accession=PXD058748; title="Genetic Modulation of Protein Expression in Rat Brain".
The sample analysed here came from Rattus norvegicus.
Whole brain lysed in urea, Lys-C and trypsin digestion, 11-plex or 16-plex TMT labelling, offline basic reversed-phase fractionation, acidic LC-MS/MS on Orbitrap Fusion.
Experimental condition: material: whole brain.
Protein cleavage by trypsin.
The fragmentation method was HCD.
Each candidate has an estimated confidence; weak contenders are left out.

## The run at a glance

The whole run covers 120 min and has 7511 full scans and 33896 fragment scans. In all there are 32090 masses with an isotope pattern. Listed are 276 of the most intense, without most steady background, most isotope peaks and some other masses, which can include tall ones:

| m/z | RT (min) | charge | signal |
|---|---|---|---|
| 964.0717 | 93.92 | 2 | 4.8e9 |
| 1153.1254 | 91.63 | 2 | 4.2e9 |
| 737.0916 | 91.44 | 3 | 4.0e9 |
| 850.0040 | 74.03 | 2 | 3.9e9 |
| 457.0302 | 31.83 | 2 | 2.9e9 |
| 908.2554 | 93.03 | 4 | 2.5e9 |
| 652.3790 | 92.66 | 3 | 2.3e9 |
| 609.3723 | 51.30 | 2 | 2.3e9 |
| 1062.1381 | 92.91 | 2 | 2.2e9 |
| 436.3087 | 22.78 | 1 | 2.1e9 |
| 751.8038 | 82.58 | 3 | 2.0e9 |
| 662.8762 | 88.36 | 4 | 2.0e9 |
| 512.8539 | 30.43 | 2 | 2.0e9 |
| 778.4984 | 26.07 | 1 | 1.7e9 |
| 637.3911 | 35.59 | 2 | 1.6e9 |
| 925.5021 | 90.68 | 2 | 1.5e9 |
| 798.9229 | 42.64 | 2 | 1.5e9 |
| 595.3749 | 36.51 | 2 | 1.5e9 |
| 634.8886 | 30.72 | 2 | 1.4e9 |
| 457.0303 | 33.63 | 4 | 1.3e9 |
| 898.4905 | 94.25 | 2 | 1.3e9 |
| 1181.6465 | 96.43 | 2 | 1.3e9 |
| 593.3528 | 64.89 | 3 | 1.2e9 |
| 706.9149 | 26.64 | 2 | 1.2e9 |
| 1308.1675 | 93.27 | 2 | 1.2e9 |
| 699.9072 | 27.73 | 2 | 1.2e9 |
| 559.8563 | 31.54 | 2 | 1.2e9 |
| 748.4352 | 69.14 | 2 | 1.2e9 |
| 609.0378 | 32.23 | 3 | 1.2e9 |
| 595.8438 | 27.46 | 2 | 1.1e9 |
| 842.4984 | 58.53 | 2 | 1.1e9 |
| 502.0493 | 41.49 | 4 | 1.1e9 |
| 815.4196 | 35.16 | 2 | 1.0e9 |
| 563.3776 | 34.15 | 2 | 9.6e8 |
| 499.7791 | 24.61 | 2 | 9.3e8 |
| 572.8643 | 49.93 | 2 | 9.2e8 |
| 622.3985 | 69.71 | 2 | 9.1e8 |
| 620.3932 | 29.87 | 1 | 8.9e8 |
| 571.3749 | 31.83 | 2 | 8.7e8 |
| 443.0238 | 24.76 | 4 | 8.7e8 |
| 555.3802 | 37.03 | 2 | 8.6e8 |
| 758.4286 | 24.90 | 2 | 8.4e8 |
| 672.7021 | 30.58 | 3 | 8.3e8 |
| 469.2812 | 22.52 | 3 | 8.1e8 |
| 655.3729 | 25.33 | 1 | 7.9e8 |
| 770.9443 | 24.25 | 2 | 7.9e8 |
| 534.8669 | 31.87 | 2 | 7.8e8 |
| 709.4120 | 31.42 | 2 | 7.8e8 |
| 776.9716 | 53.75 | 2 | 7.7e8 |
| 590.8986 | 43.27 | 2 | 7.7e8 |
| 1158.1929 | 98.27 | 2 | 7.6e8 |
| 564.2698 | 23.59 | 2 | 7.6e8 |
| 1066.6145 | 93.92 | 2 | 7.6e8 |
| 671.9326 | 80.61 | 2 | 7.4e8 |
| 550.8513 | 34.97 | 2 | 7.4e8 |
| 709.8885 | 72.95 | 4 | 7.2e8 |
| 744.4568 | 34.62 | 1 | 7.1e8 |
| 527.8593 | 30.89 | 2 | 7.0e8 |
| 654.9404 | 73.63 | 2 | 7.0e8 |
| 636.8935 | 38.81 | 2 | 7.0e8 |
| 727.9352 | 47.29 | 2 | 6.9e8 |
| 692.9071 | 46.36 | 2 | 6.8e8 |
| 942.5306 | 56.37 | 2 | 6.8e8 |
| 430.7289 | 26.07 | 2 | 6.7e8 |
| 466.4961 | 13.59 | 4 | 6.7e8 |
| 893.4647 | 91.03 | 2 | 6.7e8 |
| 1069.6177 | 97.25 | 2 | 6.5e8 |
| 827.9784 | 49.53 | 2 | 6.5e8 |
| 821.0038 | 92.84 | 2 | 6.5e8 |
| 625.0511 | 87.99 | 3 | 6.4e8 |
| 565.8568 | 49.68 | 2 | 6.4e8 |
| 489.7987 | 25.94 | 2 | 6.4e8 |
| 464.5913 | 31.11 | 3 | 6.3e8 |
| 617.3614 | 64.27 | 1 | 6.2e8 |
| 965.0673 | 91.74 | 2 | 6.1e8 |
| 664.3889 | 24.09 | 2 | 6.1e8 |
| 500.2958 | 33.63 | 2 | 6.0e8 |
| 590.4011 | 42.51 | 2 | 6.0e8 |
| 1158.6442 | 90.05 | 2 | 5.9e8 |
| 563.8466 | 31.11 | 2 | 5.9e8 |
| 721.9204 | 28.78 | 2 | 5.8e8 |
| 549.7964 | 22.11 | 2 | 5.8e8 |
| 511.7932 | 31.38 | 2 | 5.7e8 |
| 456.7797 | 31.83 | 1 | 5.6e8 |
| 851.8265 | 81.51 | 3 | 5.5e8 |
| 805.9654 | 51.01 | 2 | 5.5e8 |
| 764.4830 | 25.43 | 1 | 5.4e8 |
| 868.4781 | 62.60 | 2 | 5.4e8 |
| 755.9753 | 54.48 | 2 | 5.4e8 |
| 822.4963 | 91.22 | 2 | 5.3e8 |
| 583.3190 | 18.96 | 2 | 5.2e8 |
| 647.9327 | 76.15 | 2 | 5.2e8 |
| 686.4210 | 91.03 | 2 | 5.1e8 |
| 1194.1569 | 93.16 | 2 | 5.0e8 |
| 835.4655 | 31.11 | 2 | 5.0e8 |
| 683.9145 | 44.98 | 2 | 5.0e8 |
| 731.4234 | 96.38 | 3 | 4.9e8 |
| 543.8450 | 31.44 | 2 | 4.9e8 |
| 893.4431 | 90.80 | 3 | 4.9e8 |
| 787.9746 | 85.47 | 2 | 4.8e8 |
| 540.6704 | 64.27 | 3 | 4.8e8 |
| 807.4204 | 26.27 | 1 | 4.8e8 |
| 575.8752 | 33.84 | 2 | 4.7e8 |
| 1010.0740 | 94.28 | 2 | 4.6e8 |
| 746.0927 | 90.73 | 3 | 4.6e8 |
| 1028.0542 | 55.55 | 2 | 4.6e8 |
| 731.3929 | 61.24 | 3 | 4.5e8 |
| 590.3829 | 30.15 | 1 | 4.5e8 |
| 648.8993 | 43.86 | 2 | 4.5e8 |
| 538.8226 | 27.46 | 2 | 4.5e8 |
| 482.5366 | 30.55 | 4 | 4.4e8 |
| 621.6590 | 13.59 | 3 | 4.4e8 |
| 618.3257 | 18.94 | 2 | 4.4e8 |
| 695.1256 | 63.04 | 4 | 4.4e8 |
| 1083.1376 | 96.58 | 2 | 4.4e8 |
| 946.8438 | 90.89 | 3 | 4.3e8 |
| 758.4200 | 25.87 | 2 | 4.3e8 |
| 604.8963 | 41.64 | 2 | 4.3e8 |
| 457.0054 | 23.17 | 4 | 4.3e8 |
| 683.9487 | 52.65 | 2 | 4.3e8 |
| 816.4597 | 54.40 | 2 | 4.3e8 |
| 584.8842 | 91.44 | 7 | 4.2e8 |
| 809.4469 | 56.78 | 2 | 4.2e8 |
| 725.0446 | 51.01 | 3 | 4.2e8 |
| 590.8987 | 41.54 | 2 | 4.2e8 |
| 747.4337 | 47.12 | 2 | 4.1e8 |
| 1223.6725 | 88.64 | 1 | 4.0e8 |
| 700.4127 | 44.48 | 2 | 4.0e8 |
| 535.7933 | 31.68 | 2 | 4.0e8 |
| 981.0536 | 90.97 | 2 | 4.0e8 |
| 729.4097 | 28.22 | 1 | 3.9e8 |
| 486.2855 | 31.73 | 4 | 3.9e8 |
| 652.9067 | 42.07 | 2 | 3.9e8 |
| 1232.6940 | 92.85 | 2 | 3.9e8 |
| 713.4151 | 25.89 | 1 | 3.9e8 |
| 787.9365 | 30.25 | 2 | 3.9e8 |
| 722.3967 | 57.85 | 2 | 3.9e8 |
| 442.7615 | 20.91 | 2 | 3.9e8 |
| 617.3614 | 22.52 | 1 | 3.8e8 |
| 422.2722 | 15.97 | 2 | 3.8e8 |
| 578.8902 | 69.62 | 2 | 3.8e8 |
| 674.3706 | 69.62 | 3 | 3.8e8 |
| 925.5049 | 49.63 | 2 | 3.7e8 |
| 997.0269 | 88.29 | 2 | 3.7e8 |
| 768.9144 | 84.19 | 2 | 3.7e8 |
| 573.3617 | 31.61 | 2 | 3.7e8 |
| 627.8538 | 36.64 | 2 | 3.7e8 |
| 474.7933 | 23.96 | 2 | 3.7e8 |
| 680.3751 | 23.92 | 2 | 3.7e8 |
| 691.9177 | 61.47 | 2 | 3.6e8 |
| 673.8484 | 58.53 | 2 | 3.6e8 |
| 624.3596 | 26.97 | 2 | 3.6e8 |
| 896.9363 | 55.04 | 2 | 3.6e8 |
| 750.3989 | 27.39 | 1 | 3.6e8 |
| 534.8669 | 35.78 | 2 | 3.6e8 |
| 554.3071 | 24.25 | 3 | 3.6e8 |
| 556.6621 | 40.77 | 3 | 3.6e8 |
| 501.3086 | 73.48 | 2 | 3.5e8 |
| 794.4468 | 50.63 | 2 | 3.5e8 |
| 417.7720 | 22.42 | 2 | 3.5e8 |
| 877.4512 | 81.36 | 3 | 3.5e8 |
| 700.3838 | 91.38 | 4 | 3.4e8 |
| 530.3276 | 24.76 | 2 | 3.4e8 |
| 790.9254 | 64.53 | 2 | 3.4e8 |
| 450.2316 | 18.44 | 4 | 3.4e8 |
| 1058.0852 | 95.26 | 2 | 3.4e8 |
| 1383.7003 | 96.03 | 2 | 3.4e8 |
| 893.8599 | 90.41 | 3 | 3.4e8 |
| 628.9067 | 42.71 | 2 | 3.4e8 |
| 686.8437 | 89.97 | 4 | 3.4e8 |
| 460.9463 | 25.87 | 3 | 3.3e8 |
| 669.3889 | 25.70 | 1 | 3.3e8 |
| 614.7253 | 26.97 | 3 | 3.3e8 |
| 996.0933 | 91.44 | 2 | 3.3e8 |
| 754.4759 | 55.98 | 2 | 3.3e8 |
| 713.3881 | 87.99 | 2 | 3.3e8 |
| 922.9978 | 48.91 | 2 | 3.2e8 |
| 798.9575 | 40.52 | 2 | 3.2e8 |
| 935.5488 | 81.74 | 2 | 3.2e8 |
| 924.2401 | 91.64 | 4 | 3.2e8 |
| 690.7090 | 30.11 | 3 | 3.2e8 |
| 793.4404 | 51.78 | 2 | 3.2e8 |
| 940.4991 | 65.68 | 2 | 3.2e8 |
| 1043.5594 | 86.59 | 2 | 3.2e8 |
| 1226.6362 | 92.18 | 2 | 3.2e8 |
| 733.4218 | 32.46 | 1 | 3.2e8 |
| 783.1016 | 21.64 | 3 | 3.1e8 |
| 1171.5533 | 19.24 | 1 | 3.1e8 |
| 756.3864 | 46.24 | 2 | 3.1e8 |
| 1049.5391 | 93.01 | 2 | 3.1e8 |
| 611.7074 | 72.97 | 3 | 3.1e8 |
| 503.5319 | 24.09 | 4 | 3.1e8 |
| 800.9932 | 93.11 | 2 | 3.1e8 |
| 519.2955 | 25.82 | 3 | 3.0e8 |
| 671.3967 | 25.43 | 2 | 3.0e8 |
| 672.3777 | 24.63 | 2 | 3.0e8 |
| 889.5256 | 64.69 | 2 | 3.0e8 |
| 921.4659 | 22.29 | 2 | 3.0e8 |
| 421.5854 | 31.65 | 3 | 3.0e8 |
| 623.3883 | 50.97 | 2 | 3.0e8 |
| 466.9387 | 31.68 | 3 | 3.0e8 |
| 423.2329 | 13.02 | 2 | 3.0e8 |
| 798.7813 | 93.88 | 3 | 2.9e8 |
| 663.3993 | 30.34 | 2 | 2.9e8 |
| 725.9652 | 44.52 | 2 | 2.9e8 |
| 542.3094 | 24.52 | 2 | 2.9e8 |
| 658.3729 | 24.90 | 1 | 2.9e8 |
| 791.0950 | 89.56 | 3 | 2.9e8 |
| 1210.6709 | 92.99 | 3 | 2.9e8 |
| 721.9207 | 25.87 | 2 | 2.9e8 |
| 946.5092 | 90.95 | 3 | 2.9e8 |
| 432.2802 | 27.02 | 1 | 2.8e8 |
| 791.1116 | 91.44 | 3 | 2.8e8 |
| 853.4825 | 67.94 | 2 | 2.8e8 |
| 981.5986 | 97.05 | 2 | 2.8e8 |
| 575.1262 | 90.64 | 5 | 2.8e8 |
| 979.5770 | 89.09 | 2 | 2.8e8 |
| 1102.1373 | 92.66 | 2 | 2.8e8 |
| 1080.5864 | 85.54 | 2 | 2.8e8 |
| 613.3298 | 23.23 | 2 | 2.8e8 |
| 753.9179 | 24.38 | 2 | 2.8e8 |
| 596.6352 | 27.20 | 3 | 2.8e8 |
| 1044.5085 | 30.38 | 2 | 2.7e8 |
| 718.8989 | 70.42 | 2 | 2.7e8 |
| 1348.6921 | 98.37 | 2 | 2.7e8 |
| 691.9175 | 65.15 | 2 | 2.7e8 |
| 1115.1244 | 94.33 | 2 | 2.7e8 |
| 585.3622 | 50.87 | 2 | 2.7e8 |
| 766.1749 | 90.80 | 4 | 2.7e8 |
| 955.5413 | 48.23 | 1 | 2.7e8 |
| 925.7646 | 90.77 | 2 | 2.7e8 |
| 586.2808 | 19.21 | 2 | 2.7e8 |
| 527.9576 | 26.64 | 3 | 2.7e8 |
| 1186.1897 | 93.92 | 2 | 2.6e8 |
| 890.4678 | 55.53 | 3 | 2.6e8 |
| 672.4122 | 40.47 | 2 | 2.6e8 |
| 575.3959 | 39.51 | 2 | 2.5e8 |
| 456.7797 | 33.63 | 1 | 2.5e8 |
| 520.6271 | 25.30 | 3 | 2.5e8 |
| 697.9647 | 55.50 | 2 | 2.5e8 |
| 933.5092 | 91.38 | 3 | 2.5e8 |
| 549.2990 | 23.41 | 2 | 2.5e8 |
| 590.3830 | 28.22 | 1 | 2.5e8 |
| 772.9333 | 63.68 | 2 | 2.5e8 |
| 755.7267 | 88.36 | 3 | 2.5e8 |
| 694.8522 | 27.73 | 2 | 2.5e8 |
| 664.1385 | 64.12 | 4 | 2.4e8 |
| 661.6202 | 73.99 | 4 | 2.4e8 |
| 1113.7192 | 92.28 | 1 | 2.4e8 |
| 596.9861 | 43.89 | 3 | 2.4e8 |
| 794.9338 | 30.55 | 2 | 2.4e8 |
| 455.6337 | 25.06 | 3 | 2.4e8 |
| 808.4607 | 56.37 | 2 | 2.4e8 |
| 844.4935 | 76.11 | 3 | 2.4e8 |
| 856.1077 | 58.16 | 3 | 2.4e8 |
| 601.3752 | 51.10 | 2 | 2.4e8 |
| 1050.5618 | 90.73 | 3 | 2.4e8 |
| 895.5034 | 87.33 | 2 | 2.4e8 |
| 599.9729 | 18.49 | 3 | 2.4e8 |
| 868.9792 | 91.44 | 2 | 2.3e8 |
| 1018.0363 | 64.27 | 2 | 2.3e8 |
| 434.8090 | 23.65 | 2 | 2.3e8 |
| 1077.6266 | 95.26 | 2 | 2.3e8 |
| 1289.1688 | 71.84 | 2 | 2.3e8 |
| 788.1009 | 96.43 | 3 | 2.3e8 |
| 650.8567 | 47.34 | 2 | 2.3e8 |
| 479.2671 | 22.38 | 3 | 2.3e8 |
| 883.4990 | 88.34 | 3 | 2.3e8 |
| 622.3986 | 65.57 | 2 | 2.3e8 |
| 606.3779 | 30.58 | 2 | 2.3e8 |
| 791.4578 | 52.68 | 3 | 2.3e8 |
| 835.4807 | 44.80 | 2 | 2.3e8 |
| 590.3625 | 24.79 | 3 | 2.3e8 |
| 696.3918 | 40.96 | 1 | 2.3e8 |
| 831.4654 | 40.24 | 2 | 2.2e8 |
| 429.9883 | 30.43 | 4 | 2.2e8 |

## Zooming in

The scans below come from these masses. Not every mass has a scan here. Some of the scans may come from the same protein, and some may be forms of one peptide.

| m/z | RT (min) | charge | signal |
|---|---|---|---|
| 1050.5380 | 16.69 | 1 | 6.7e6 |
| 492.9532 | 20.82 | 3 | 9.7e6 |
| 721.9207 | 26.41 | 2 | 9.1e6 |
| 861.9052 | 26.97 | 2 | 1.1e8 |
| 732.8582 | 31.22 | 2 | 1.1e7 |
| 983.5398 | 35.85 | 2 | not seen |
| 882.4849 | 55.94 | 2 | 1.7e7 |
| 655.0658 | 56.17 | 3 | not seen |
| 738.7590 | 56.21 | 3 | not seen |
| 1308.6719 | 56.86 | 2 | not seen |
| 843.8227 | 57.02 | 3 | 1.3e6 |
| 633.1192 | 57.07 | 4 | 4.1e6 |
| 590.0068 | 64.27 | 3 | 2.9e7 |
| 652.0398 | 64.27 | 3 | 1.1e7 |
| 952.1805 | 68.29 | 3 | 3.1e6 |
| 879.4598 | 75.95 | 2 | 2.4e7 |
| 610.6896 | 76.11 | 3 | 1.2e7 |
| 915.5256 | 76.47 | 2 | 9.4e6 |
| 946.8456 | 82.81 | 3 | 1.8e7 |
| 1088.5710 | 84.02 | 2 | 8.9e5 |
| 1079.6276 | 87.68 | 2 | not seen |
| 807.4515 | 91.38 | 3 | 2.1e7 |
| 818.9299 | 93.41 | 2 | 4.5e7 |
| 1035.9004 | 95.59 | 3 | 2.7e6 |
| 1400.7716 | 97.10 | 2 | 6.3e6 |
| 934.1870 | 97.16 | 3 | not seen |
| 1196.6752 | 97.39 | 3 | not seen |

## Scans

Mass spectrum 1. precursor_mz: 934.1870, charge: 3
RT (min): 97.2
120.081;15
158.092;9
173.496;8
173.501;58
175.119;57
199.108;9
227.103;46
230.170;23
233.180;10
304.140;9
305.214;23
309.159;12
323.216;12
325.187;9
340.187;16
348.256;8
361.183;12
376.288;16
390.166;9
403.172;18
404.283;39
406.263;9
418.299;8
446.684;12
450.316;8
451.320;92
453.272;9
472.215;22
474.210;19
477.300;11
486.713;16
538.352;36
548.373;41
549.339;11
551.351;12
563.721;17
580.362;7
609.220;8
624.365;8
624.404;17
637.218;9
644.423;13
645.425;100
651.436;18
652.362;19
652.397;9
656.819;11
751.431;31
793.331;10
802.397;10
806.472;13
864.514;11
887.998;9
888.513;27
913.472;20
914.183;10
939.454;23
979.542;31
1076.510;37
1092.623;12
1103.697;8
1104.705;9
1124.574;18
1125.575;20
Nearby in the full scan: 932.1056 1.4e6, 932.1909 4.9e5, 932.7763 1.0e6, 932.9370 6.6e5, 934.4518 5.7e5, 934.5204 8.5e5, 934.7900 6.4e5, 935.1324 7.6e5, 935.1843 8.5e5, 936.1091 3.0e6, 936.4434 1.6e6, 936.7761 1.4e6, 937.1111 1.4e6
Marked peaks:
y1 451.320
y2 538.352
y3 651.436
y7 1103.697
b1 406.263
b4 806.472
b7 1124.574
whole tag 305.214
y7 isotope 1104.705
b7 isotope 1125.575
Top hit: [+304.2071]-TWTLC[+57.0215]GTPEYLAPEIILSK[+304.2071] - 90%
Source protein: cAMP-dependent protein kinase catalytic subunit beta (Prkacb, P68182) (or a close relative)

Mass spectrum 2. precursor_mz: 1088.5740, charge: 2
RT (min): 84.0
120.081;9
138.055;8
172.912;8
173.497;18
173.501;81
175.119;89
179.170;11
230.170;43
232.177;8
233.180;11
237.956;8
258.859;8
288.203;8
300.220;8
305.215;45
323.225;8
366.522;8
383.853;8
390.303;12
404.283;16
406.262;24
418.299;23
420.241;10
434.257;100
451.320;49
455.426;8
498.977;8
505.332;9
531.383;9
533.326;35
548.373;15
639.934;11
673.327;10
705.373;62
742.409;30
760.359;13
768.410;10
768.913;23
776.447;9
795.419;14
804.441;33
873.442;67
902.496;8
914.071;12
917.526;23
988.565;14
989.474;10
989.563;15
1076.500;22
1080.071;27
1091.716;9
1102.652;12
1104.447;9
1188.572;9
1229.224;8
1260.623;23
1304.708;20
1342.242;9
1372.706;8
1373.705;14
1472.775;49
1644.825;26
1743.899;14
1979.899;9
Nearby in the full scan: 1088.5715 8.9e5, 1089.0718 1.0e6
Marked peaks:
y1 175.119
y7 673.327
y8 760.359
y9 873.442
y14 1372.706
b1 434.257
b2 533.326
b4 705.373
b5 804.441
b6 917.526
b7 988.565
a1 406.262
a2 505.332
a5 776.447
precursor-NH3(2+) 1080.071
whole tag 305.215
b7 isotope 989.563
y14 isotope 1373.705
Top hit: [+304.2071]-EVGDVIALSDISPSGAADR - 99%
Source protein: Protein Aster-A (Gramd1a, Q3KR56)

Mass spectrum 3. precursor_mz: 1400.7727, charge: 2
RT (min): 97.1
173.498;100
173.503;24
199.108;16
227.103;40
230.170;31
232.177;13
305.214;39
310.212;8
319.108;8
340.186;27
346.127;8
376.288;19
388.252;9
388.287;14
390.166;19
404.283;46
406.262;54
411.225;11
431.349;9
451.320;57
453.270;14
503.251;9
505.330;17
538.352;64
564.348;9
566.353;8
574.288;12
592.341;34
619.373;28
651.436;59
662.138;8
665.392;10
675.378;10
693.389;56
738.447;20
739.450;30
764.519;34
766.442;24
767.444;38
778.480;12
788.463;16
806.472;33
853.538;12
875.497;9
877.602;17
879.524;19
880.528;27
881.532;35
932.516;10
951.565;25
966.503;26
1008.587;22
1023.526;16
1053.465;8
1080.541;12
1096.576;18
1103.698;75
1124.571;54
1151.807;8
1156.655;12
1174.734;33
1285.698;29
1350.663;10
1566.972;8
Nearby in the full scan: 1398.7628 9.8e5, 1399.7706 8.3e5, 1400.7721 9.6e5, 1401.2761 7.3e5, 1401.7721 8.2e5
Same neutral mass as scan 1, in a different charge state and at about the same time. Shared peaks include scan 1's b1, b4, b7, y1, y2, y3 and y7.
Marked peaks:
y1 451.320
y2 538.352
y3 651.436
y4 764.519
y5 877.602
y7 1103.698
y8 1174.734
b1 406.262
b2 592.341
b3 693.389
b4 806.472
b5 966.503
b6 1023.526
b7 1124.571
b9 1350.663
b3-H2O 675.378
b4-H2O 788.463
a2 564.348
a3 665.392
a4 778.480
a7 1096.576
internal-TP 199.108
internal-PE 227.103
internal-C[+57.0215]GT 319.108
internal-PEI 340.186
internal-PEY 390.166
internal-LAPE 411.225
internal-PEII 453.270
internal-PEYL 503.251
internal-PEIIL 566.353
internal-PEYLA 574.288
whole tag 305.214
Top hit: [+304.2071]-TWTLC[+57.0215]GTPEYLAPEIILSK[+304.2071] - 99%
Source protein: cAMP-dependent protein kinase catalytic subunit beta (Prkacb, P68182) (or a close relative)

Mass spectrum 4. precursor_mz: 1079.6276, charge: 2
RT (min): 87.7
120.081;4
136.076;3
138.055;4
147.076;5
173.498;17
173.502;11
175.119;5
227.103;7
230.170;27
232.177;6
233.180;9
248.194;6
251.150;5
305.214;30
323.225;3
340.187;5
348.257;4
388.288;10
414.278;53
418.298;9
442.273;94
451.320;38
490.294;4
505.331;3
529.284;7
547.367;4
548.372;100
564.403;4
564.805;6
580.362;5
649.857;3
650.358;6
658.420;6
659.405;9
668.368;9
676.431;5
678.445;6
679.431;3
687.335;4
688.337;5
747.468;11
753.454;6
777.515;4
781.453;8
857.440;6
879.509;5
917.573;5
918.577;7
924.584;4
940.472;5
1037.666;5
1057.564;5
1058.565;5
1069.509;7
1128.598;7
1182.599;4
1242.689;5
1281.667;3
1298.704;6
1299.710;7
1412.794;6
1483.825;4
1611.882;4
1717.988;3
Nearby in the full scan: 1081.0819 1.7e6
Marked peaks:
y1 451.320
y2 548.372
y3 676.431
y4 747.468
y6 917.573
b1 442.273
b3 668.368
b4 781.453
b6 1057.564
b7 1128.598
b7(2+) 564.805
b9 1298.704
b9(2+) 649.857
y3-H2O 658.420
y3-NH3 659.405
b3-H2O 650.358
a1 414.278
a4 753.454
internal-PE 227.103
internal-PEL 340.187
internal-PELFEA 687.335
F immonium 120.081
whole tag 305.214
b6 isotope 1058.565
b9 isotope 1299.710
Top hit: [+304.2071]-HPELFEALGIAQPK[+304.2071] - 99%
Source protein: 26S proteasome regulatory subunit 8 (Psmc5, P62198)

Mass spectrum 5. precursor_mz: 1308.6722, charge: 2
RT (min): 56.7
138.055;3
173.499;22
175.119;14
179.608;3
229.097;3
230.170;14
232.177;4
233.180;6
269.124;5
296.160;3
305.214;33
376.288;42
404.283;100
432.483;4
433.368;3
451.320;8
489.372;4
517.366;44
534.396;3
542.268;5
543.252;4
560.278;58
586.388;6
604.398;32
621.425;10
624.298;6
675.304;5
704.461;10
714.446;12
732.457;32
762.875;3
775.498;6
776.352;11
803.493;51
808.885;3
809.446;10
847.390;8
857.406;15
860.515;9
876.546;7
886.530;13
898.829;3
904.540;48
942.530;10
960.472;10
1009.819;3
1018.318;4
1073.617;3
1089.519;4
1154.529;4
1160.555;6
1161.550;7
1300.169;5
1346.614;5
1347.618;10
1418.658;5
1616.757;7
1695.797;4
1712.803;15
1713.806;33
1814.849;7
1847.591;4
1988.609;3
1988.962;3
Marked peaks:
y1 175.119
y4 560.278
y5 675.304
y6 776.352
y7 847.390
y8 960.472
y9 1089.519
y10 1160.555
y12 1346.614
y16 1712.803
b1 404.283
b2 517.366
b3 604.398
b4 732.457
b5 803.493
b6 904.540
y4-H2O 542.268
y4-NH3 543.252
b3-H2O 586.388
b4-H2O 714.446
b6-H2O 886.530
a1 376.288
a2 489.372
a4 704.461
a5 775.498
a6 876.546
precursor-NH3(2+) 1300.169
internal-TPP 296.160
whole tag 305.214
y10 isotope 1161.550
Top hit: [+304.2071]-VLSQATPPTAGEAELATDQQER - 99%
Source protein: Hsp70-binding protein 1 (Hspbp1, Q6IMX7)

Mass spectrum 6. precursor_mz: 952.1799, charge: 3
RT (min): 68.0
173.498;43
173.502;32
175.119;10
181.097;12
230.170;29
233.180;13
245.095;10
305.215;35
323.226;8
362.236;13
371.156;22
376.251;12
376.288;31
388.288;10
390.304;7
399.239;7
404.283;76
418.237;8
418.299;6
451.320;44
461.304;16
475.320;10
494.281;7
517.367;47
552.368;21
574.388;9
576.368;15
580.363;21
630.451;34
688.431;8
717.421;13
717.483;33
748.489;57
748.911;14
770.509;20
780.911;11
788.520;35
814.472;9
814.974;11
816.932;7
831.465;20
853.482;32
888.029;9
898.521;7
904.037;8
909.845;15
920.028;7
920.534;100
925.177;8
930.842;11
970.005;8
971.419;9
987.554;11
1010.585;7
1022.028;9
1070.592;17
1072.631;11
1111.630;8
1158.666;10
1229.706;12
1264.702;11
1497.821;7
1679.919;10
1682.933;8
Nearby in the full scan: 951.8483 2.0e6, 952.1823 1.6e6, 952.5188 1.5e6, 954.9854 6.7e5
Marked peaks:
y1 451.320
y2 552.368
y4 748.489
y6 1010.585
y7 1111.630
b1 362.236
b2 461.304
b3 574.388
b4 688.431
b8-CH4SO 1072.631
precursor-CH4SO(3+) 930.842
whole tag 305.215
Top hit: [+304.2071]-GVLNM[+15.9949]SLTPSQGTHTFDPVTK[+304.2071] - 90%
Source protein: AP-3 complex subunit mu-2 (Ap3m2, P53678)

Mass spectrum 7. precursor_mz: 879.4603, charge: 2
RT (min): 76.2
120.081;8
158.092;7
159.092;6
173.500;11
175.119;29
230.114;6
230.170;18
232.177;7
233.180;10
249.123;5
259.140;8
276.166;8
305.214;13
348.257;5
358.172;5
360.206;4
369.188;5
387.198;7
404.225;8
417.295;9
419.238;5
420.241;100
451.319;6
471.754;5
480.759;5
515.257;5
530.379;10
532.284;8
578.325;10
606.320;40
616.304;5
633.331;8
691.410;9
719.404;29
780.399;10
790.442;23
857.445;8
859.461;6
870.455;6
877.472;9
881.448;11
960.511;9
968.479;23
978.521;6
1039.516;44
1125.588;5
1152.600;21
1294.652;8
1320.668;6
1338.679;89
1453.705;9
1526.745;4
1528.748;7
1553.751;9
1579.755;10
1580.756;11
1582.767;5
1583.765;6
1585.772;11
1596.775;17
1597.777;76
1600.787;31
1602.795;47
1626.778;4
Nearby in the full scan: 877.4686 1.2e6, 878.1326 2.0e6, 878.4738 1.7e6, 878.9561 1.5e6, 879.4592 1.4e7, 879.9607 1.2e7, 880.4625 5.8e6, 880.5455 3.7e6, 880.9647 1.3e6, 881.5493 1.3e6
Marked peaks:
y1 175.119
y2 276.166
y3 404.225
y4 532.284
y5 633.331
y6 780.399
y7 881.448
y8 968.479
y9 1039.516
y10 1152.600
y11 1338.679
b1 420.241
b2 606.320
b3 719.404
b4 790.442
b5 877.472
b6 978.521
b7 1125.588
y1-NH3 158.092
y2-NH3 259.140
y3-NH3 387.198
y4-NH3 515.257
y5-NH3 616.304
y11-H2O 1320.668
b5-H2O 859.461
b6-H2O 960.511
a2 578.325
a3 691.410
precursor-H2O(2+) 870.455
internal-TQ 230.114
internal-TF 249.123
internal-TQQ 358.172
F immonium 120.081
W immonium 159.092
whole tag 305.214
Top hit: [+304.2071]-DWLASTFTQQTR - 99%
Source protein: Dual specificity calcium/calmodulin-dependent 3',5'-cyclic nucleotide phosphodiesterase 1B (Pde1b, Q01066)

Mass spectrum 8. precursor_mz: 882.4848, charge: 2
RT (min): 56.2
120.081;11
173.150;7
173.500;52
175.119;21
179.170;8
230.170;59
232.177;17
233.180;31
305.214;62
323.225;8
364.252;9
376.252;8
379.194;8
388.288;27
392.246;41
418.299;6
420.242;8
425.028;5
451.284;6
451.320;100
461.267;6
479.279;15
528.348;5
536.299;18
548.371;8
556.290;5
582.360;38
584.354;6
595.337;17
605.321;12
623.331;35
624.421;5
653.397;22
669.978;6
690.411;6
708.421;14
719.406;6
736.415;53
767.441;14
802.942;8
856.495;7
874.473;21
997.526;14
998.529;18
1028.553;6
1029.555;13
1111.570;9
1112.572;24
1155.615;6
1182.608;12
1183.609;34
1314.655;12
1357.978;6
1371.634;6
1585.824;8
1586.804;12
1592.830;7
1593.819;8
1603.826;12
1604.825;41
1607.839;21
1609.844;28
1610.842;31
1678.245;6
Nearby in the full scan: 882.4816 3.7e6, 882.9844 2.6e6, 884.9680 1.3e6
Marked peaks:
y1 451.320
y2 582.360
y3 653.397
y4 767.441
y6 1028.553
b1 392.246
b2 479.279
b3 536.299
b4 623.331
b5 736.415
b7 997.526
b8 1111.570
b9 1182.608
b2-H2O 461.267
b4-H2O 605.321
a1 364.252
a2 451.284
a4 595.337
a5 708.421
F immonium 120.081
whole tag 305.214
Top hit: [+304.2071]-SSGSLFNNAMK[+304.2071] - 99%
Source protein: Murinoglobulin-1 (Mug1, Q03626) (or a close relative)

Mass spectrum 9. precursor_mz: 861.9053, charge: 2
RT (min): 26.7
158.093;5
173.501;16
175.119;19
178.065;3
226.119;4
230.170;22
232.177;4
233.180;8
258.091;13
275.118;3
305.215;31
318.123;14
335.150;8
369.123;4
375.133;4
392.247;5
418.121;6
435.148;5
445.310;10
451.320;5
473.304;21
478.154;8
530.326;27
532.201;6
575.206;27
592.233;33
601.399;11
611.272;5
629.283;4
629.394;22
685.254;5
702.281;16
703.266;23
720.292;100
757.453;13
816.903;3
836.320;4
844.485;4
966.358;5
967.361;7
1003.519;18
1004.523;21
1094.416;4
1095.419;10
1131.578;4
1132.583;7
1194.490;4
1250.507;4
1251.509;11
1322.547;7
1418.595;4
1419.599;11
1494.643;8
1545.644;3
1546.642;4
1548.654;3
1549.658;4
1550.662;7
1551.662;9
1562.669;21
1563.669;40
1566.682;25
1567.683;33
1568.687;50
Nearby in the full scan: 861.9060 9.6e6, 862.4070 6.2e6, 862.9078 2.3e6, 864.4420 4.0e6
Marked peaks:
y1 175.119
y2 335.150
y4 592.233
y5 720.292
y7 966.358
y8 1094.416
y10 1250.507
b2 473.304
b3 530.326
b4 629.394
b5 757.453
b7 1003.519
b8 1131.578
y1-NH3 158.093
y2-NH3 318.123
y3-NH3 478.154
y4-NH3 575.206
y5-NH3 703.266
a2 445.310
a4 601.399
internal-QP 226.119
internal-PC[+57.0215] 258.091
internal-QMD 375.133
internal-PC[+57.0215]C[+57.0215] 418.121
whole tag 305.215
b7 isotope 1004.523
Top hit: [+304.2071]-PAGVQMDQPC[+57.0215]C[+57.0215]R - 90%

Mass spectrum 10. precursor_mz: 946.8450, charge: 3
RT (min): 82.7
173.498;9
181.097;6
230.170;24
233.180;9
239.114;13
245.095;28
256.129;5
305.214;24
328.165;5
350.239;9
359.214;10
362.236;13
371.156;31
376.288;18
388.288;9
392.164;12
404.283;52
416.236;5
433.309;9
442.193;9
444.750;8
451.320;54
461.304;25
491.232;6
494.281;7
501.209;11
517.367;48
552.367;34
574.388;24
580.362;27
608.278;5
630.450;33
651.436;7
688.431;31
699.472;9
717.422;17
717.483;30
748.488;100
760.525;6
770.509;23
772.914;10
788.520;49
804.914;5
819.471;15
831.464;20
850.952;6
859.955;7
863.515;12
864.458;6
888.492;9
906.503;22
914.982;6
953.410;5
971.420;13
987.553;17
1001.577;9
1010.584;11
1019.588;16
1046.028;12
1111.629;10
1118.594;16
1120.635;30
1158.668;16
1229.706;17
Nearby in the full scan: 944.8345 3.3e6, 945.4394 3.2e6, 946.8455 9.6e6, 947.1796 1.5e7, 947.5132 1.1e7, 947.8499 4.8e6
Relative to scan 6, the neutral mass is about 16.00 Da lighter. Shared peaks include that scan's b2, b3, b4, y1, y2, y4, y6 and y7.
Marked peaks:
y1 451.320
y2 552.367
y3 651.436
y4 748.488
y5 863.515
y6 1010.584
y7 1111.629
y13(2+) 859.955
b1 362.236
b2 461.304
b3 574.388
b4 688.431
b5 819.471
b6 906.503
b7 1019.588
b8 1120.635
b14(2+) 864.458
b15(2+) 914.982
b17(2+) 1046.028
y13-H2O(2+) 850.952
b6-H2O 888.492
b7-H2O 1001.577
a2 433.309
internal-TH 239.114
internal-HTFD 501.209
internal-PSQGTH 608.278
whole tag 305.214
Top hit: [+304.2071]-GVLNMSLTPSQGTHTFDPVTK[+304.2071] - 99%
Source protein: AP-3 complex subunit mu-2 (Ap3m2, P53678)

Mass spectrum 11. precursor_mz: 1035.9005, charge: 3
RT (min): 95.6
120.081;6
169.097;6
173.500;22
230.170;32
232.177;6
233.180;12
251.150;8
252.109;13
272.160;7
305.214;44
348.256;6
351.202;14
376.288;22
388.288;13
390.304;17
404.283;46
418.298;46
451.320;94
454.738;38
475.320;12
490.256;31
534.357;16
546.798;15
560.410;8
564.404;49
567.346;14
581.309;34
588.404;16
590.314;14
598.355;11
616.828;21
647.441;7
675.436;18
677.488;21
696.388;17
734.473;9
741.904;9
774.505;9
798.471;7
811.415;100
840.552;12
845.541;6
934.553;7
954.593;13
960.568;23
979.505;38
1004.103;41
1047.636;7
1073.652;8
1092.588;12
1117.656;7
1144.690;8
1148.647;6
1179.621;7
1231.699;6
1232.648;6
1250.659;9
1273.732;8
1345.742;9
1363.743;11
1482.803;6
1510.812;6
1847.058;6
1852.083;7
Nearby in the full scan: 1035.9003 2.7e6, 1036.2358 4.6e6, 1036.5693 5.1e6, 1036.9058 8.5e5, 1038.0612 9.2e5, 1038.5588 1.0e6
Marked peaks:
y1 451.320
y2 564.404
y3 677.488
y4 840.552
y5 954.593
y6 1117.656
y7 1231.699
y8 1345.742
y9 1482.803
y9(2+) 741.904
b1 404.283
b2 567.346
b3 696.388
b4 811.415
b6 979.505
b7 1092.588
b8 1179.621
b9 1250.659
b10 1363.743
b11 1510.812
b9-H2O 1232.648
a1 376.288
internal-PA 169.097
internal-LH 251.150
internal-HN 252.109
internal-ALS 272.160
F immonium 120.081
whole tag 305.214
Top hit: [+304.2071]-VYEDPALSAIFLHNNYNYILK[+304.2071] - 99%
Source protein: Exocyst complex component 7 (Exoc7, O54922)

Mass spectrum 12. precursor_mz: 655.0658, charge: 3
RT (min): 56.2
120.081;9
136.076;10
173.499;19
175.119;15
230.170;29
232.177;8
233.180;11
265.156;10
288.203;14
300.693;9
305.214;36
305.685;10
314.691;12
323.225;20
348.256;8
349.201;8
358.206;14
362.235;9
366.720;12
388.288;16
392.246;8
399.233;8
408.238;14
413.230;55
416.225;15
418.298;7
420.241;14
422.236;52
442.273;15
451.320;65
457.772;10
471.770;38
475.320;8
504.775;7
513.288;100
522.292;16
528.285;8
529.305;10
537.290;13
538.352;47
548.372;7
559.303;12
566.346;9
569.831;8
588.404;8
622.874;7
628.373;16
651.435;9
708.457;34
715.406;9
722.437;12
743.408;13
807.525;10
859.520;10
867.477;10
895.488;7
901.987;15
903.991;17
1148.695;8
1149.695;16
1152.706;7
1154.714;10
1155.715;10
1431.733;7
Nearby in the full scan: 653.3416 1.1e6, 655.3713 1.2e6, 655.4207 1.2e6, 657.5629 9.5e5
Marked peaks:
y1 451.320
y2 538.352
y3 651.435
y4 708.457
y5 807.525
b1 442.273
b2 529.305
b2(2+) 265.156
b3 628.373
b3(2+) 314.691
b4 715.406
b4(2+) 358.206
b5(2+) 422.236
b6(2+) 471.770
b7(2+) 522.292
b3-H2O(2+) 305.685
b4-H2O(2+) 349.201
b5-H2O(2+) 413.230
b7-H2O(2+) 513.288
b8-H2O(2+) 569.831
whole tag 305.214
Top hit: [+304.2071]-HSVSQVTLVGISK[+304.2071] - 99%
Source protein: RNA polymerase II subunit B1 CTD phosphatase Rpap2 (Rpap2, Q5I0E6)

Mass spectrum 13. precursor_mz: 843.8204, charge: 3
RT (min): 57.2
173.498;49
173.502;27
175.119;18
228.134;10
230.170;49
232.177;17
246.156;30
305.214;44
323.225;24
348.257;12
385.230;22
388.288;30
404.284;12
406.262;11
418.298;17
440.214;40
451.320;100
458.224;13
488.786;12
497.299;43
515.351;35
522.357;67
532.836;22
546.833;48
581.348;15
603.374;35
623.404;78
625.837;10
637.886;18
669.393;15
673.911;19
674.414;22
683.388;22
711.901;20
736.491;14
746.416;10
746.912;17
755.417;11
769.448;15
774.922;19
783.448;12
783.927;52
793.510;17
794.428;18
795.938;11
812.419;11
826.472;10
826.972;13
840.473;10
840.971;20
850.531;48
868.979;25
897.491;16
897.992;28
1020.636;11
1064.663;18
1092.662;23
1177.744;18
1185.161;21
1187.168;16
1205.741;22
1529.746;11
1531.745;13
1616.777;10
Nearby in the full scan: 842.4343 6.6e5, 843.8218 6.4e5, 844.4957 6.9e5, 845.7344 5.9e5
Marked peaks:
y1 451.320
y2 522.357
y3 623.404
y4 736.491
y5 793.510
y6 850.531
y8 1020.636
b6(2+) 497.299
b7 1092.662
b7(2+) 546.833
b8 1205.741
b8(2+) 603.374
b9(2+) 683.388
b10(2+) 711.901
b11(2+) 755.417
b12(2+) 783.927
b13(2+) 840.473
b14(2+) 868.979
b15(2+) 897.491
y14-NH3(2+) 795.938
b2-NH3 581.348
b6-NH3(2+) 488.786
b11-H2O(2+) 746.416
b12-H2O(2+) 774.922
a7 1064.663
a8 1177.744
internal-QV 228.134
whole tag 305.214
b11-H2O(2+) isotope 746.912
b15(2+) isotope 897.992
Top hit: [+304.2071]-HRPQVAVIC[+57.0215]GSGLGGLTAK[+304.2071] - 99%
Source protein: Purine nucleoside phosphorylase (Pnp, P85973)

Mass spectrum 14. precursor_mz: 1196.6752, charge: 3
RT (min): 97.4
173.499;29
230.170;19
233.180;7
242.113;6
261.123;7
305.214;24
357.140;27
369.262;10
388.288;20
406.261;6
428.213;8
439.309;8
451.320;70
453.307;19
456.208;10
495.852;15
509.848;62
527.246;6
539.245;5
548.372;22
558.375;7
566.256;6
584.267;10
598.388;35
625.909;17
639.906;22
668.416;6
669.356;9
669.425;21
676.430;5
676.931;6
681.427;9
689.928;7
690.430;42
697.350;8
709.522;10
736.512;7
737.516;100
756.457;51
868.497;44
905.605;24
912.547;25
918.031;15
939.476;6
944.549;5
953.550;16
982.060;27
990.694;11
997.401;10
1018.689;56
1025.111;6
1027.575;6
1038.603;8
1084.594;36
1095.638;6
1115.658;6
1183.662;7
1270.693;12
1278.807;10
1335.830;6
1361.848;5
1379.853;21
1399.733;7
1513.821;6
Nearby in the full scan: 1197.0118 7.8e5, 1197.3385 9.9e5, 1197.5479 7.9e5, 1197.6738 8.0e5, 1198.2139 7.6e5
Marked peaks:
y1 451.320
y2 598.388
y3 669.425
y4 756.457
y6 912.547
y7 1027.575
y8 1084.594
y9 1183.662
y10 1270.693
y11 1399.733
b1 737.516
b1(2+) 369.262
b3 905.605
b3(2+) 453.307
b4 1018.689
b4(2+) 509.848
b5(2+) 558.375
b6 1278.807
b6(2+) 639.906
b7 1379.853
b7(2+) 690.430
b11(2+) 868.497
b12(2+) 918.031
b13(2+) 953.550
b14(2+) 982.060
b15(2+) 1038.603
b7-H2O 1361.848
b7-H2O(2+) 681.427
b13-H2O(2+) 944.549
a1 709.522
a4 990.694
internal-PGS 242.113
internal-PY 261.123
internal-PGSD 357.140
internal-PGSDV 456.208
internal-PGSDVA 527.246
whole tag 305.214
Top hit: [+304.2071]-K[+304.2071]PALPYTPGSDVAGIIESVGDGVSAFK[+304.2071] - 99%
Source protein: Quinone oxidoreductase (Cryz, Q6AYT0)

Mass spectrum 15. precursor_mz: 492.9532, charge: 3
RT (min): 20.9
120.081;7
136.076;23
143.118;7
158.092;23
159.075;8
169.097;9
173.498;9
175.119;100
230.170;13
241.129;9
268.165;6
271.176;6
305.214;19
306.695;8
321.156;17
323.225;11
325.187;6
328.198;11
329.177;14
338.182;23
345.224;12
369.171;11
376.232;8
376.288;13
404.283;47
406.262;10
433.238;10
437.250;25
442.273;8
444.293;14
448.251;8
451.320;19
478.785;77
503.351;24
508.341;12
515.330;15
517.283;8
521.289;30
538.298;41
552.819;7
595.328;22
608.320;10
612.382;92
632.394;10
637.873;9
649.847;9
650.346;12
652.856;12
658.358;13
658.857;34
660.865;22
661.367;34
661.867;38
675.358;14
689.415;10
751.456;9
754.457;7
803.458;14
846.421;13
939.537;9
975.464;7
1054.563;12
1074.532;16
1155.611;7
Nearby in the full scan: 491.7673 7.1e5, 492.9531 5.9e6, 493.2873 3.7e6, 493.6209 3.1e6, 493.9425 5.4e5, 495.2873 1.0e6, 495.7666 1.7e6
Marked peaks:
y1 175.119
y3 345.224
y4 444.293
y5 515.330
y6 612.382
y6(2+) 306.695
y9(2+) 478.785
b1 406.262
b2 521.289
b3 608.320
b5(2+) 433.238
b7(2+) 517.283
b9(2+) 595.328
y1-NH3 158.092
y2-NH3 271.176
y3-NH3 328.198
y7-NH3 751.456
y7-NH3(2+) 376.232
y9-NH3 939.537
y10-NH3 1054.563
internal-PA 169.097
internal-PAV 268.165
internal-PAVG 325.187
whole tag 305.214
Top hit: [+304.2071]-TDSTRPAVGLR - 99%
Source protein: Bridge-like lipid transfer protein family member 3A (Bltp3a, A0A8I5ZTR4)
Likely co-fragmented peptide: [+304.2071]-VVEGNHTVYR [z=3] - y2 338.182, y3 437.250, b2 503.351, y4 538.298, b3 632.394, y5 675.358, b4 689.415, b5 803.458, y7 846.421, y8 975.464, y9 1074.532

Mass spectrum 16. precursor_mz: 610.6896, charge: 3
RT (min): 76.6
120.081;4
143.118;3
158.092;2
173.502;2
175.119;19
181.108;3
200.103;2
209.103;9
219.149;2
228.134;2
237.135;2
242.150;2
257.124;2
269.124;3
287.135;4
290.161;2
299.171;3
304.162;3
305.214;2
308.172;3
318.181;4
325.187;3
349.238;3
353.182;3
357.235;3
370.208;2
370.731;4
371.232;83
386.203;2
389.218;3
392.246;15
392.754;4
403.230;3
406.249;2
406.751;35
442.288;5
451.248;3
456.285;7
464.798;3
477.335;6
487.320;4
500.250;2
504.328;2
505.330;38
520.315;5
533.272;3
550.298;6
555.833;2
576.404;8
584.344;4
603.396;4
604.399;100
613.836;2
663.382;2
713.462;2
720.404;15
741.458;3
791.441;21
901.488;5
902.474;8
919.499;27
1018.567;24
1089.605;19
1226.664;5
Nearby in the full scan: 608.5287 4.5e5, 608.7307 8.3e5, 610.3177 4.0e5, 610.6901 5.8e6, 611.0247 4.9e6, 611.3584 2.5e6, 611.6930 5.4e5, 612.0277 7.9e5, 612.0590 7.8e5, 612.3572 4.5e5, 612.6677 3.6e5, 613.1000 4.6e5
Marked peaks:
y1 175.119
y2 304.162
y3 403.230
y4 550.298
y5 663.382
y6 720.404
y7 791.441
y8 919.499
y9 1018.567
y10 1089.605
y11 1226.664
y11(2+) 613.836
b1 392.246
b2 505.330
b3 604.399
b4 741.458
b4(2+) 371.232
b5(2+) 406.751
b6(2+) 456.285
b7(2+) 520.315
b8(2+) 555.833
b9(2+) 584.344
y1-NH3 158.092
y2-NH3 287.135
y3-NH3 386.203
y4-NH3 533.272
y8-H2O 901.488
y8-NH3 902.474
y8-H2O(2+) 451.248
b2-H2O 487.320
a2 477.335
a3 576.404
a4 713.462
internal-HA-CO 181.108
internal-QA 200.103
internal-HA 209.103
internal-VQ 228.134
internal-VH 237.135
internal-AGI 242.150
internal-QAG 257.124
internal-AVQ 299.171
internal-VHA 308.172
internal-GIF 318.181
internal-AVQA 370.208
internal-AGIF 389.218
F immonium 120.081
whole tag 305.214
Top hit: [+304.2071]-SIVHAVQAGIFVER - 99%
Source protein: Dual specificity calcium/calmodulin-dependent 3',5'-cyclic nucleotide phosphodiesterase 1B (Pde1b, Q01066) (or a close relative)

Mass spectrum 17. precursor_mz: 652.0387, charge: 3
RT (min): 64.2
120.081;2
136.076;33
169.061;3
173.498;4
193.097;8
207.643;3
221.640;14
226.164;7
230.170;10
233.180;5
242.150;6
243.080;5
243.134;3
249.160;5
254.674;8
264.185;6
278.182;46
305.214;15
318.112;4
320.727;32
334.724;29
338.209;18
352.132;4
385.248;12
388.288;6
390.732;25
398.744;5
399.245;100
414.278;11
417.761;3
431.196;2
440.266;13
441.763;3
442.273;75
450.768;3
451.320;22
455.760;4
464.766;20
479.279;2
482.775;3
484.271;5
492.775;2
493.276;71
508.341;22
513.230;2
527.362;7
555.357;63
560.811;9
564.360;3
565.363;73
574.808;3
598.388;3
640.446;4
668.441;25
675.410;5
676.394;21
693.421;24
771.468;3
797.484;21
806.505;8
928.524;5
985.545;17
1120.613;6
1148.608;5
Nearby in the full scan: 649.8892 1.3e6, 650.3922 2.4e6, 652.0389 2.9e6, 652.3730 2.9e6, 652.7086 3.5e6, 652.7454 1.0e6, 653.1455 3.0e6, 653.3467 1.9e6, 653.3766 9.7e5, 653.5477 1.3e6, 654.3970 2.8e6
Marked peaks:
y1 451.320
y1(2+) 226.164
y2 508.341
y2(2+) 254.674
y3 565.363
y4 693.421
y5 806.505
b1 442.273
b1(2+) 221.640
b2 555.357
b2(2+) 278.182
b3 668.441
b3(2+) 334.724
b4 797.484
b4(2+) 399.245
b5 928.524
b5(2+) 464.766
b6 985.545
b6(2+) 493.276
b7 1148.608
b7(2+) 574.808
y4-H2O 675.410
y4-NH3 676.394
b5-H2O(2+) 455.760
b6-H2O(2+) 484.271
a1 414.278
a2 527.362
a3 640.446
a7 1120.613
internal-LQ 242.150
internal-IE 243.134
internal-EMG 318.112
internal-MGY 352.132
internal-IEMG 431.196
Y immonium 136.076
whole tag 305.214
Top hit: [+304.2071]-HLIEMGYLQGGK[+304.2071] - 99%
Source protein: N-acylneuraminate cytidylyltransferase (Cmas, P69060)

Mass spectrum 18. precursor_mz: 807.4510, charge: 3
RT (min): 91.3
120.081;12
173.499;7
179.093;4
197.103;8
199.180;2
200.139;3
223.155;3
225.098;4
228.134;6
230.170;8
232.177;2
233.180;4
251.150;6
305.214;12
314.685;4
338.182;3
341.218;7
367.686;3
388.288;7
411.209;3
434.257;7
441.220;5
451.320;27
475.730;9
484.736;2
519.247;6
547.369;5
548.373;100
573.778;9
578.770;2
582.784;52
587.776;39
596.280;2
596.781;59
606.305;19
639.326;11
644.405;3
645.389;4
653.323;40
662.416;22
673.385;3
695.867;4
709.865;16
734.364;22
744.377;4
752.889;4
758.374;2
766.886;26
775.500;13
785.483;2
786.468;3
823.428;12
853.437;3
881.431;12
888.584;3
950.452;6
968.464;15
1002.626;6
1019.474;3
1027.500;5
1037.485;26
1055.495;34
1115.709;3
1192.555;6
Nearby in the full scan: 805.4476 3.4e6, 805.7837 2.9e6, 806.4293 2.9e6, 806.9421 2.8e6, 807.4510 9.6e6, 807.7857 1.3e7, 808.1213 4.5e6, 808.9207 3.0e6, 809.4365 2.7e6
Marked peaks:
y1 451.320
y2 548.373
y3 662.416
y4 775.500
y5 888.584
y6 1002.626
y7 1115.709
b1 434.257
b3 606.305
b4 734.364
b5 881.431
b6 968.464
b7 1055.495
b8 1192.555
b8(2+) 596.781
b9(2+) 653.323
b10(2+) 709.865
b11(2+) 766.886
b12(2+) 823.428
y3-H2O 644.405
y3-NH3 645.389
b6-H2O 950.452
b7-H2O 1037.485
b8-H2O(2+) 587.776
b11-NH3(2+) 758.374
a5 853.437
a7 1027.500
internal-SH-CO 197.103
internal-IN-CO 200.139
internal-HL-CO 223.155
internal-SH 225.098
internal-IN 228.134
internal-HL 251.150
internal-SHL 338.182
internal-LIN 341.218
F immonium 120.081
whole tag 305.214
Top hit: [+304.2071]-EGDQFSSHLINLLNPK[+304.2071] - 99%
Source protein: Phospholipase A-2-activating protein (Plaa, P54319)

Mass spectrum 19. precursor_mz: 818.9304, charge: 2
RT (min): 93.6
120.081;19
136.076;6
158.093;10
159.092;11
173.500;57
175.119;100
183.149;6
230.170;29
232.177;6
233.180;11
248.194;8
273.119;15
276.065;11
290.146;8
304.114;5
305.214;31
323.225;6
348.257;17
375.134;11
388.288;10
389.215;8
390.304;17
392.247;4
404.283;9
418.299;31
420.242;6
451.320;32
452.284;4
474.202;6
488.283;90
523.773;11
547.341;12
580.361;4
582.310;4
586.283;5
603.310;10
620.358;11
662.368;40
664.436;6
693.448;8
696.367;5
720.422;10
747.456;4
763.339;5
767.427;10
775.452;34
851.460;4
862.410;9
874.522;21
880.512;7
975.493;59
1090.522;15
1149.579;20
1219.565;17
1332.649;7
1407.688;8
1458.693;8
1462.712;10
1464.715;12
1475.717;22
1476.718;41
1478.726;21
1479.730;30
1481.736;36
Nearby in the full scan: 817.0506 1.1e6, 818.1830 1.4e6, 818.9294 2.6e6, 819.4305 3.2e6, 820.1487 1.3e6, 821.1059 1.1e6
Marked peaks:
y1 175.119
y2 290.146
y3 389.215
y4 488.283
y5 603.310
y6 763.339
y7 862.410
y8 975.493
y9 1090.522
y10 1219.565
b1 418.299
b2 547.341
b3 662.368
b4 775.452
b5 874.522
b7 1149.579
y1-NH3 158.093
y2-NH3 273.119
y5-NH3 586.283
a1 390.304
a4 747.456
internal-C[+57.0215]D 276.065
internal-VC[+57.0215]D 375.134
internal-VC[+57.0215]DV 474.202
whole tag 305.214
Top hit: [+304.2071]-LEDLVC[+57.0215]DVVDR - 99%
Source protein: Asparagine--tRNA ligase, cytoplasmic (Nars1, F1LPV0)

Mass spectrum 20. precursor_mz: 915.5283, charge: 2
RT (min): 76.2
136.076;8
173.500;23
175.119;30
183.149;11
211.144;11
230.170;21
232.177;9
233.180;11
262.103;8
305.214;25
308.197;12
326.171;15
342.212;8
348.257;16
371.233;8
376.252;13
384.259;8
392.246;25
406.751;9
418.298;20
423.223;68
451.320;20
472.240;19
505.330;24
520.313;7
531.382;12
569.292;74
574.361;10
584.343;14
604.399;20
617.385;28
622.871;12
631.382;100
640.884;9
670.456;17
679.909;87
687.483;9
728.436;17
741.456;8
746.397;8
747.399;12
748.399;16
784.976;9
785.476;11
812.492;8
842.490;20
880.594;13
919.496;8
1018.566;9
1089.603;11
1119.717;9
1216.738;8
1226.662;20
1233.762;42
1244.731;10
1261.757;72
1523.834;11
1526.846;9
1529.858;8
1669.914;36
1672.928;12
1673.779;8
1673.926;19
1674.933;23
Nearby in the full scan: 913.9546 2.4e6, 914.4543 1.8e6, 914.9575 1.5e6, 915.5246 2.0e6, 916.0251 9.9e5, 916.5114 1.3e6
Same neutral mass as scan 16, at another charge and at about the same time. The peaks in common include that scan's b4, b7(2+), b9(2+), y1, y8, y9, y10 and y11.
Marked peaks:
y1 175.119
y8 919.496
y9 1018.566
y10 1089.603
y11 1226.662
b1 392.246
b2 505.330
b3 604.399
b4 741.456
b5 812.492
b7(2+) 520.313
b9(2+) 584.343
b10(2+) 640.884
whole tag 305.214
Top hit: [+304.2071]-SIVHAVQAGIFVER - 99%
Source protein: Dual specificity calcium/calmodulin-dependent 3',5'-cyclic nucleotide phosphodiesterase 1B (Pde1b, Q01066) (or a close relative)

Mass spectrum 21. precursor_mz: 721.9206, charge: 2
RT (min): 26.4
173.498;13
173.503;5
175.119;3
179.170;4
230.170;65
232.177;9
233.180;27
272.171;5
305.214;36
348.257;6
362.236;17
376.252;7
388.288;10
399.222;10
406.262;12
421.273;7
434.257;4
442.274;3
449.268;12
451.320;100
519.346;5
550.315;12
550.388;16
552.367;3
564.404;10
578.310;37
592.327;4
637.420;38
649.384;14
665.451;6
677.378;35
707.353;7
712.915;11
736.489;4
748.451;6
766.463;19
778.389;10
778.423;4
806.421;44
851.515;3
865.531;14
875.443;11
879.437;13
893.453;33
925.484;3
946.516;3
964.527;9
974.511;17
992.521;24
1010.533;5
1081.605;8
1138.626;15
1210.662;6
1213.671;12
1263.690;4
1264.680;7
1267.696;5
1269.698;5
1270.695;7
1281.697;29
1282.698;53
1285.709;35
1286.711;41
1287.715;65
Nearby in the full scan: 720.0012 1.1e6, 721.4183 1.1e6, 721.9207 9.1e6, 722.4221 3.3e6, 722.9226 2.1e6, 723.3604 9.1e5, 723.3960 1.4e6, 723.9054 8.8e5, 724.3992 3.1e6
Marked peaks:
y1 451.320
y2 550.388
y3 637.420
y4 766.463
y5 865.531
y7 1081.605
b1 362.236
b2 449.268
b3 578.310
b4 677.378
b5 806.421
b6 893.453
b7 992.521
y4-H2O 748.451
b6-H2O 875.443
b7-H2O 974.511
a2 421.273
a3 550.315
a4 649.384
a5 778.423
a7 964.527
precursor-H2O(2+) 712.915
whole tag 305.214
Top hit: [+304.2071]-GSEVESVK[+304.2071] - 99%
Source protein: cAMP-dependent protein kinase catalytic subunit beta (Prkacb, P68182)

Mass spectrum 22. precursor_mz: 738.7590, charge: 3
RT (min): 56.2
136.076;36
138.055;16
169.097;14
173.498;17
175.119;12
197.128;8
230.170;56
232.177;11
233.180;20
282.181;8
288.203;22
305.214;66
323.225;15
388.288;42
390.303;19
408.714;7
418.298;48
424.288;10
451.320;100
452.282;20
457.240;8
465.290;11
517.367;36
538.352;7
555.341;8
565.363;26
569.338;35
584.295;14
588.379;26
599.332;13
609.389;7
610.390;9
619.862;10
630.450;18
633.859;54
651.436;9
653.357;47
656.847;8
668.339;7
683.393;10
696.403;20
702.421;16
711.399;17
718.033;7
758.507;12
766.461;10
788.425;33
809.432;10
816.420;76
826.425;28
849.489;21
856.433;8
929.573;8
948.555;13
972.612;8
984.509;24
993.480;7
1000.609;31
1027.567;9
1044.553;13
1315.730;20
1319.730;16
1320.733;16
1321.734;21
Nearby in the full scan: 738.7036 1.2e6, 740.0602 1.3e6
Marked peaks:
y1 451.320
y2 588.379
y3 702.421
y4 849.489
y5 948.555
b1 418.298
b2 517.367
b3 630.450
b4 758.507
b6 929.573
b7 1000.609
b8(2+) 569.338
b9(2+) 633.859
b10(2+) 683.393
a1 390.303
a7 972.612
whole tag 305.214
Top hit: [+304.2071]-LVLQNGAHEVFNHK[+304.2071] - 99%
Source protein: Quinone oxidoreductase (Cryz, Q6AYT0)

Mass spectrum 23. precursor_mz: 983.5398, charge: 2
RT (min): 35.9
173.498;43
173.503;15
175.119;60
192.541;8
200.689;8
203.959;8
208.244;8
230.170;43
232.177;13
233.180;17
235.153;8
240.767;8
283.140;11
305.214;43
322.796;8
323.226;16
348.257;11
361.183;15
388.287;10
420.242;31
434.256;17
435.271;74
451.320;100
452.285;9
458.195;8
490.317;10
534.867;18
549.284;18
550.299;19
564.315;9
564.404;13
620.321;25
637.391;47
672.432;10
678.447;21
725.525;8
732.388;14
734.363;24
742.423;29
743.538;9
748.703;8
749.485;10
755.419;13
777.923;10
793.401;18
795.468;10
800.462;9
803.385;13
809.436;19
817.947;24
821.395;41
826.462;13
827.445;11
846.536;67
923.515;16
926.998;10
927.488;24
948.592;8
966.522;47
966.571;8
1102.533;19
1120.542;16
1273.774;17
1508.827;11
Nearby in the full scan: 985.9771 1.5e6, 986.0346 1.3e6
Marked peaks:
y1 451.320
y2 564.404
y3 678.447
y4 749.485
y5 846.536
b1 420.242
b3 620.321
b4 734.363
b5 821.395
b8 1120.542
b5-H2O 803.385
b8-H2O 1102.533
a5 793.401
internal-PAN 283.140
whole tag 305.214
Top hit: [+304.2071]-DAENSPTTPANLK[+304.2071] - 98%
Source protein: Breast carcinoma-amplified sequence 1 homolog (Bcas1, Q3ZB98)

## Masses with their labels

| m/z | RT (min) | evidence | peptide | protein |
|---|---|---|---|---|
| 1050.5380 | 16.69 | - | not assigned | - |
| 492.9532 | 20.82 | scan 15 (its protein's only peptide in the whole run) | [+304.2071]-TDSTRPAVGLR | Bltp3a (rests on one peptide) |
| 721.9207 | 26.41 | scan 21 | [+304.2071]-GSEVESVK[+304.2071] | Prkacb |
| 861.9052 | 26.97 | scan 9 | [+304.2071]-PAGVQMDQPC[+57.0215]C[+57.0215]R | - |
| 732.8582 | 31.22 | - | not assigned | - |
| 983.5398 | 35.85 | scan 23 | [+304.2071]-DAENSPTTPANLK[+304.2071] | Bcas1 |
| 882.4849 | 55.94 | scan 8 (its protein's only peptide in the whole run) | [+304.2071]-SSGSLFNNAMK[+304.2071] | Mug1 (or a close relative) (rests on one peptide) |
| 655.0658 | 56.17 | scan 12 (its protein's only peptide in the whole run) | [+304.2071]-HSVSQVTLVGISK[+304.2071] | Rpap2 (rests on one peptide) |
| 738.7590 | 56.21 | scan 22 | [+304.2071]-LVLQNGAHEVFNHK[+304.2071] | Cryz |
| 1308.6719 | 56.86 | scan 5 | [+304.2071]-VLSQATPPTAGEAELATDQQER | Hspbp1 |
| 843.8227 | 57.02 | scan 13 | [+304.2071]-HRPQVAVIC[+57.0215]GSGLGGLTAK[+304.2071] | Pnp |
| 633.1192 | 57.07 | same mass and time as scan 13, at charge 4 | [+304.2071]-HRPQVAVIC[+57.0215]GSGLGGLTAK[+304.2071] | Pnp |
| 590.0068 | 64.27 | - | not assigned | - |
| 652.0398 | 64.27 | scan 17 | [+304.2071]-HLIEMGYLQGGK[+304.2071] | Cmas |
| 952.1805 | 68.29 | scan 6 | [+304.2071]-GVLNM[+15.9949]SLTPSQGTHTFDPVTK[+304.2071] | Ap3m2 |
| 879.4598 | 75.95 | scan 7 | [+304.2071]-DWLASTFTQQTR | Pde1b |
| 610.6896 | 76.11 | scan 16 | [+304.2071]-SIVHAVQAGIFVER | Pde1b (or a close relative) |
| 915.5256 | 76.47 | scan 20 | [+304.2071]-SIVHAVQAGIFVER | Pde1b (or a close relative) |
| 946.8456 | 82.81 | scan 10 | [+304.2071]-GVLNMSLTPSQGTHTFDPVTK[+304.2071] | Ap3m2 |
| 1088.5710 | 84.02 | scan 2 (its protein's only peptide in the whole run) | [+304.2071]-EVGDVIALSDISPSGAADR | Gramd1a (rests on one peptide) |
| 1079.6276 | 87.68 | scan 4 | [+304.2071]-HPELFEALGIAQPK[+304.2071] | Psmc5 |
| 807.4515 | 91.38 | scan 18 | [+304.2071]-EGDQFSSHLINLLNPK[+304.2071] | Plaa |
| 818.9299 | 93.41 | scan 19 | [+304.2071]-LEDLVC[+57.0215]DVVDR | Nars1 |
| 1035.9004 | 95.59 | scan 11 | [+304.2071]-VYEDPALSAIFLHNNYNYILK[+304.2071] | Exoc7 |
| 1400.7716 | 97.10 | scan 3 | [+304.2071]-TWTLC[+57.0215]GTPEYLAPEIILSK[+304.2071] | Prkacb (or a close relative) |
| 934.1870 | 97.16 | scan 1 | [+304.2071]-TWTLC[+57.0215]GTPEYLAPEIILSK[+304.2071] | Prkacb (or a close relative) |
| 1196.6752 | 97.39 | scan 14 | [+304.2071]-K[+304.2071]PALPYTPGSDVAGIIESVGDGVSAFK[+304.2071] | Cryz |

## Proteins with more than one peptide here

- Scans 1, 3 and 21: 2 peptides of cAMP-dependent protein kinase catalytic subunit beta (Prkacb, P68182). These scans cover residues 10-17 and 196-214 of its 351 residues. 1 of the peptides could also come from a close relative.
- Scans 7, 16 and 20: 2 peptides of Dual specificity calcium/calmodulin-dependent 3',5'-cyclic nucleotide phosphodiesterase 1B (Pde1b, Q01066). These scans cover residues 98-109 and 123-136 of its 535 residues. 1 of the peptides could also come from a close relative.
- Scans 14 and 22: 2 peptides of Quinone oxidoreductase (Cryz, Q6AYT0). These scans cover residues 62-88 and 188-201 of its 329 residues.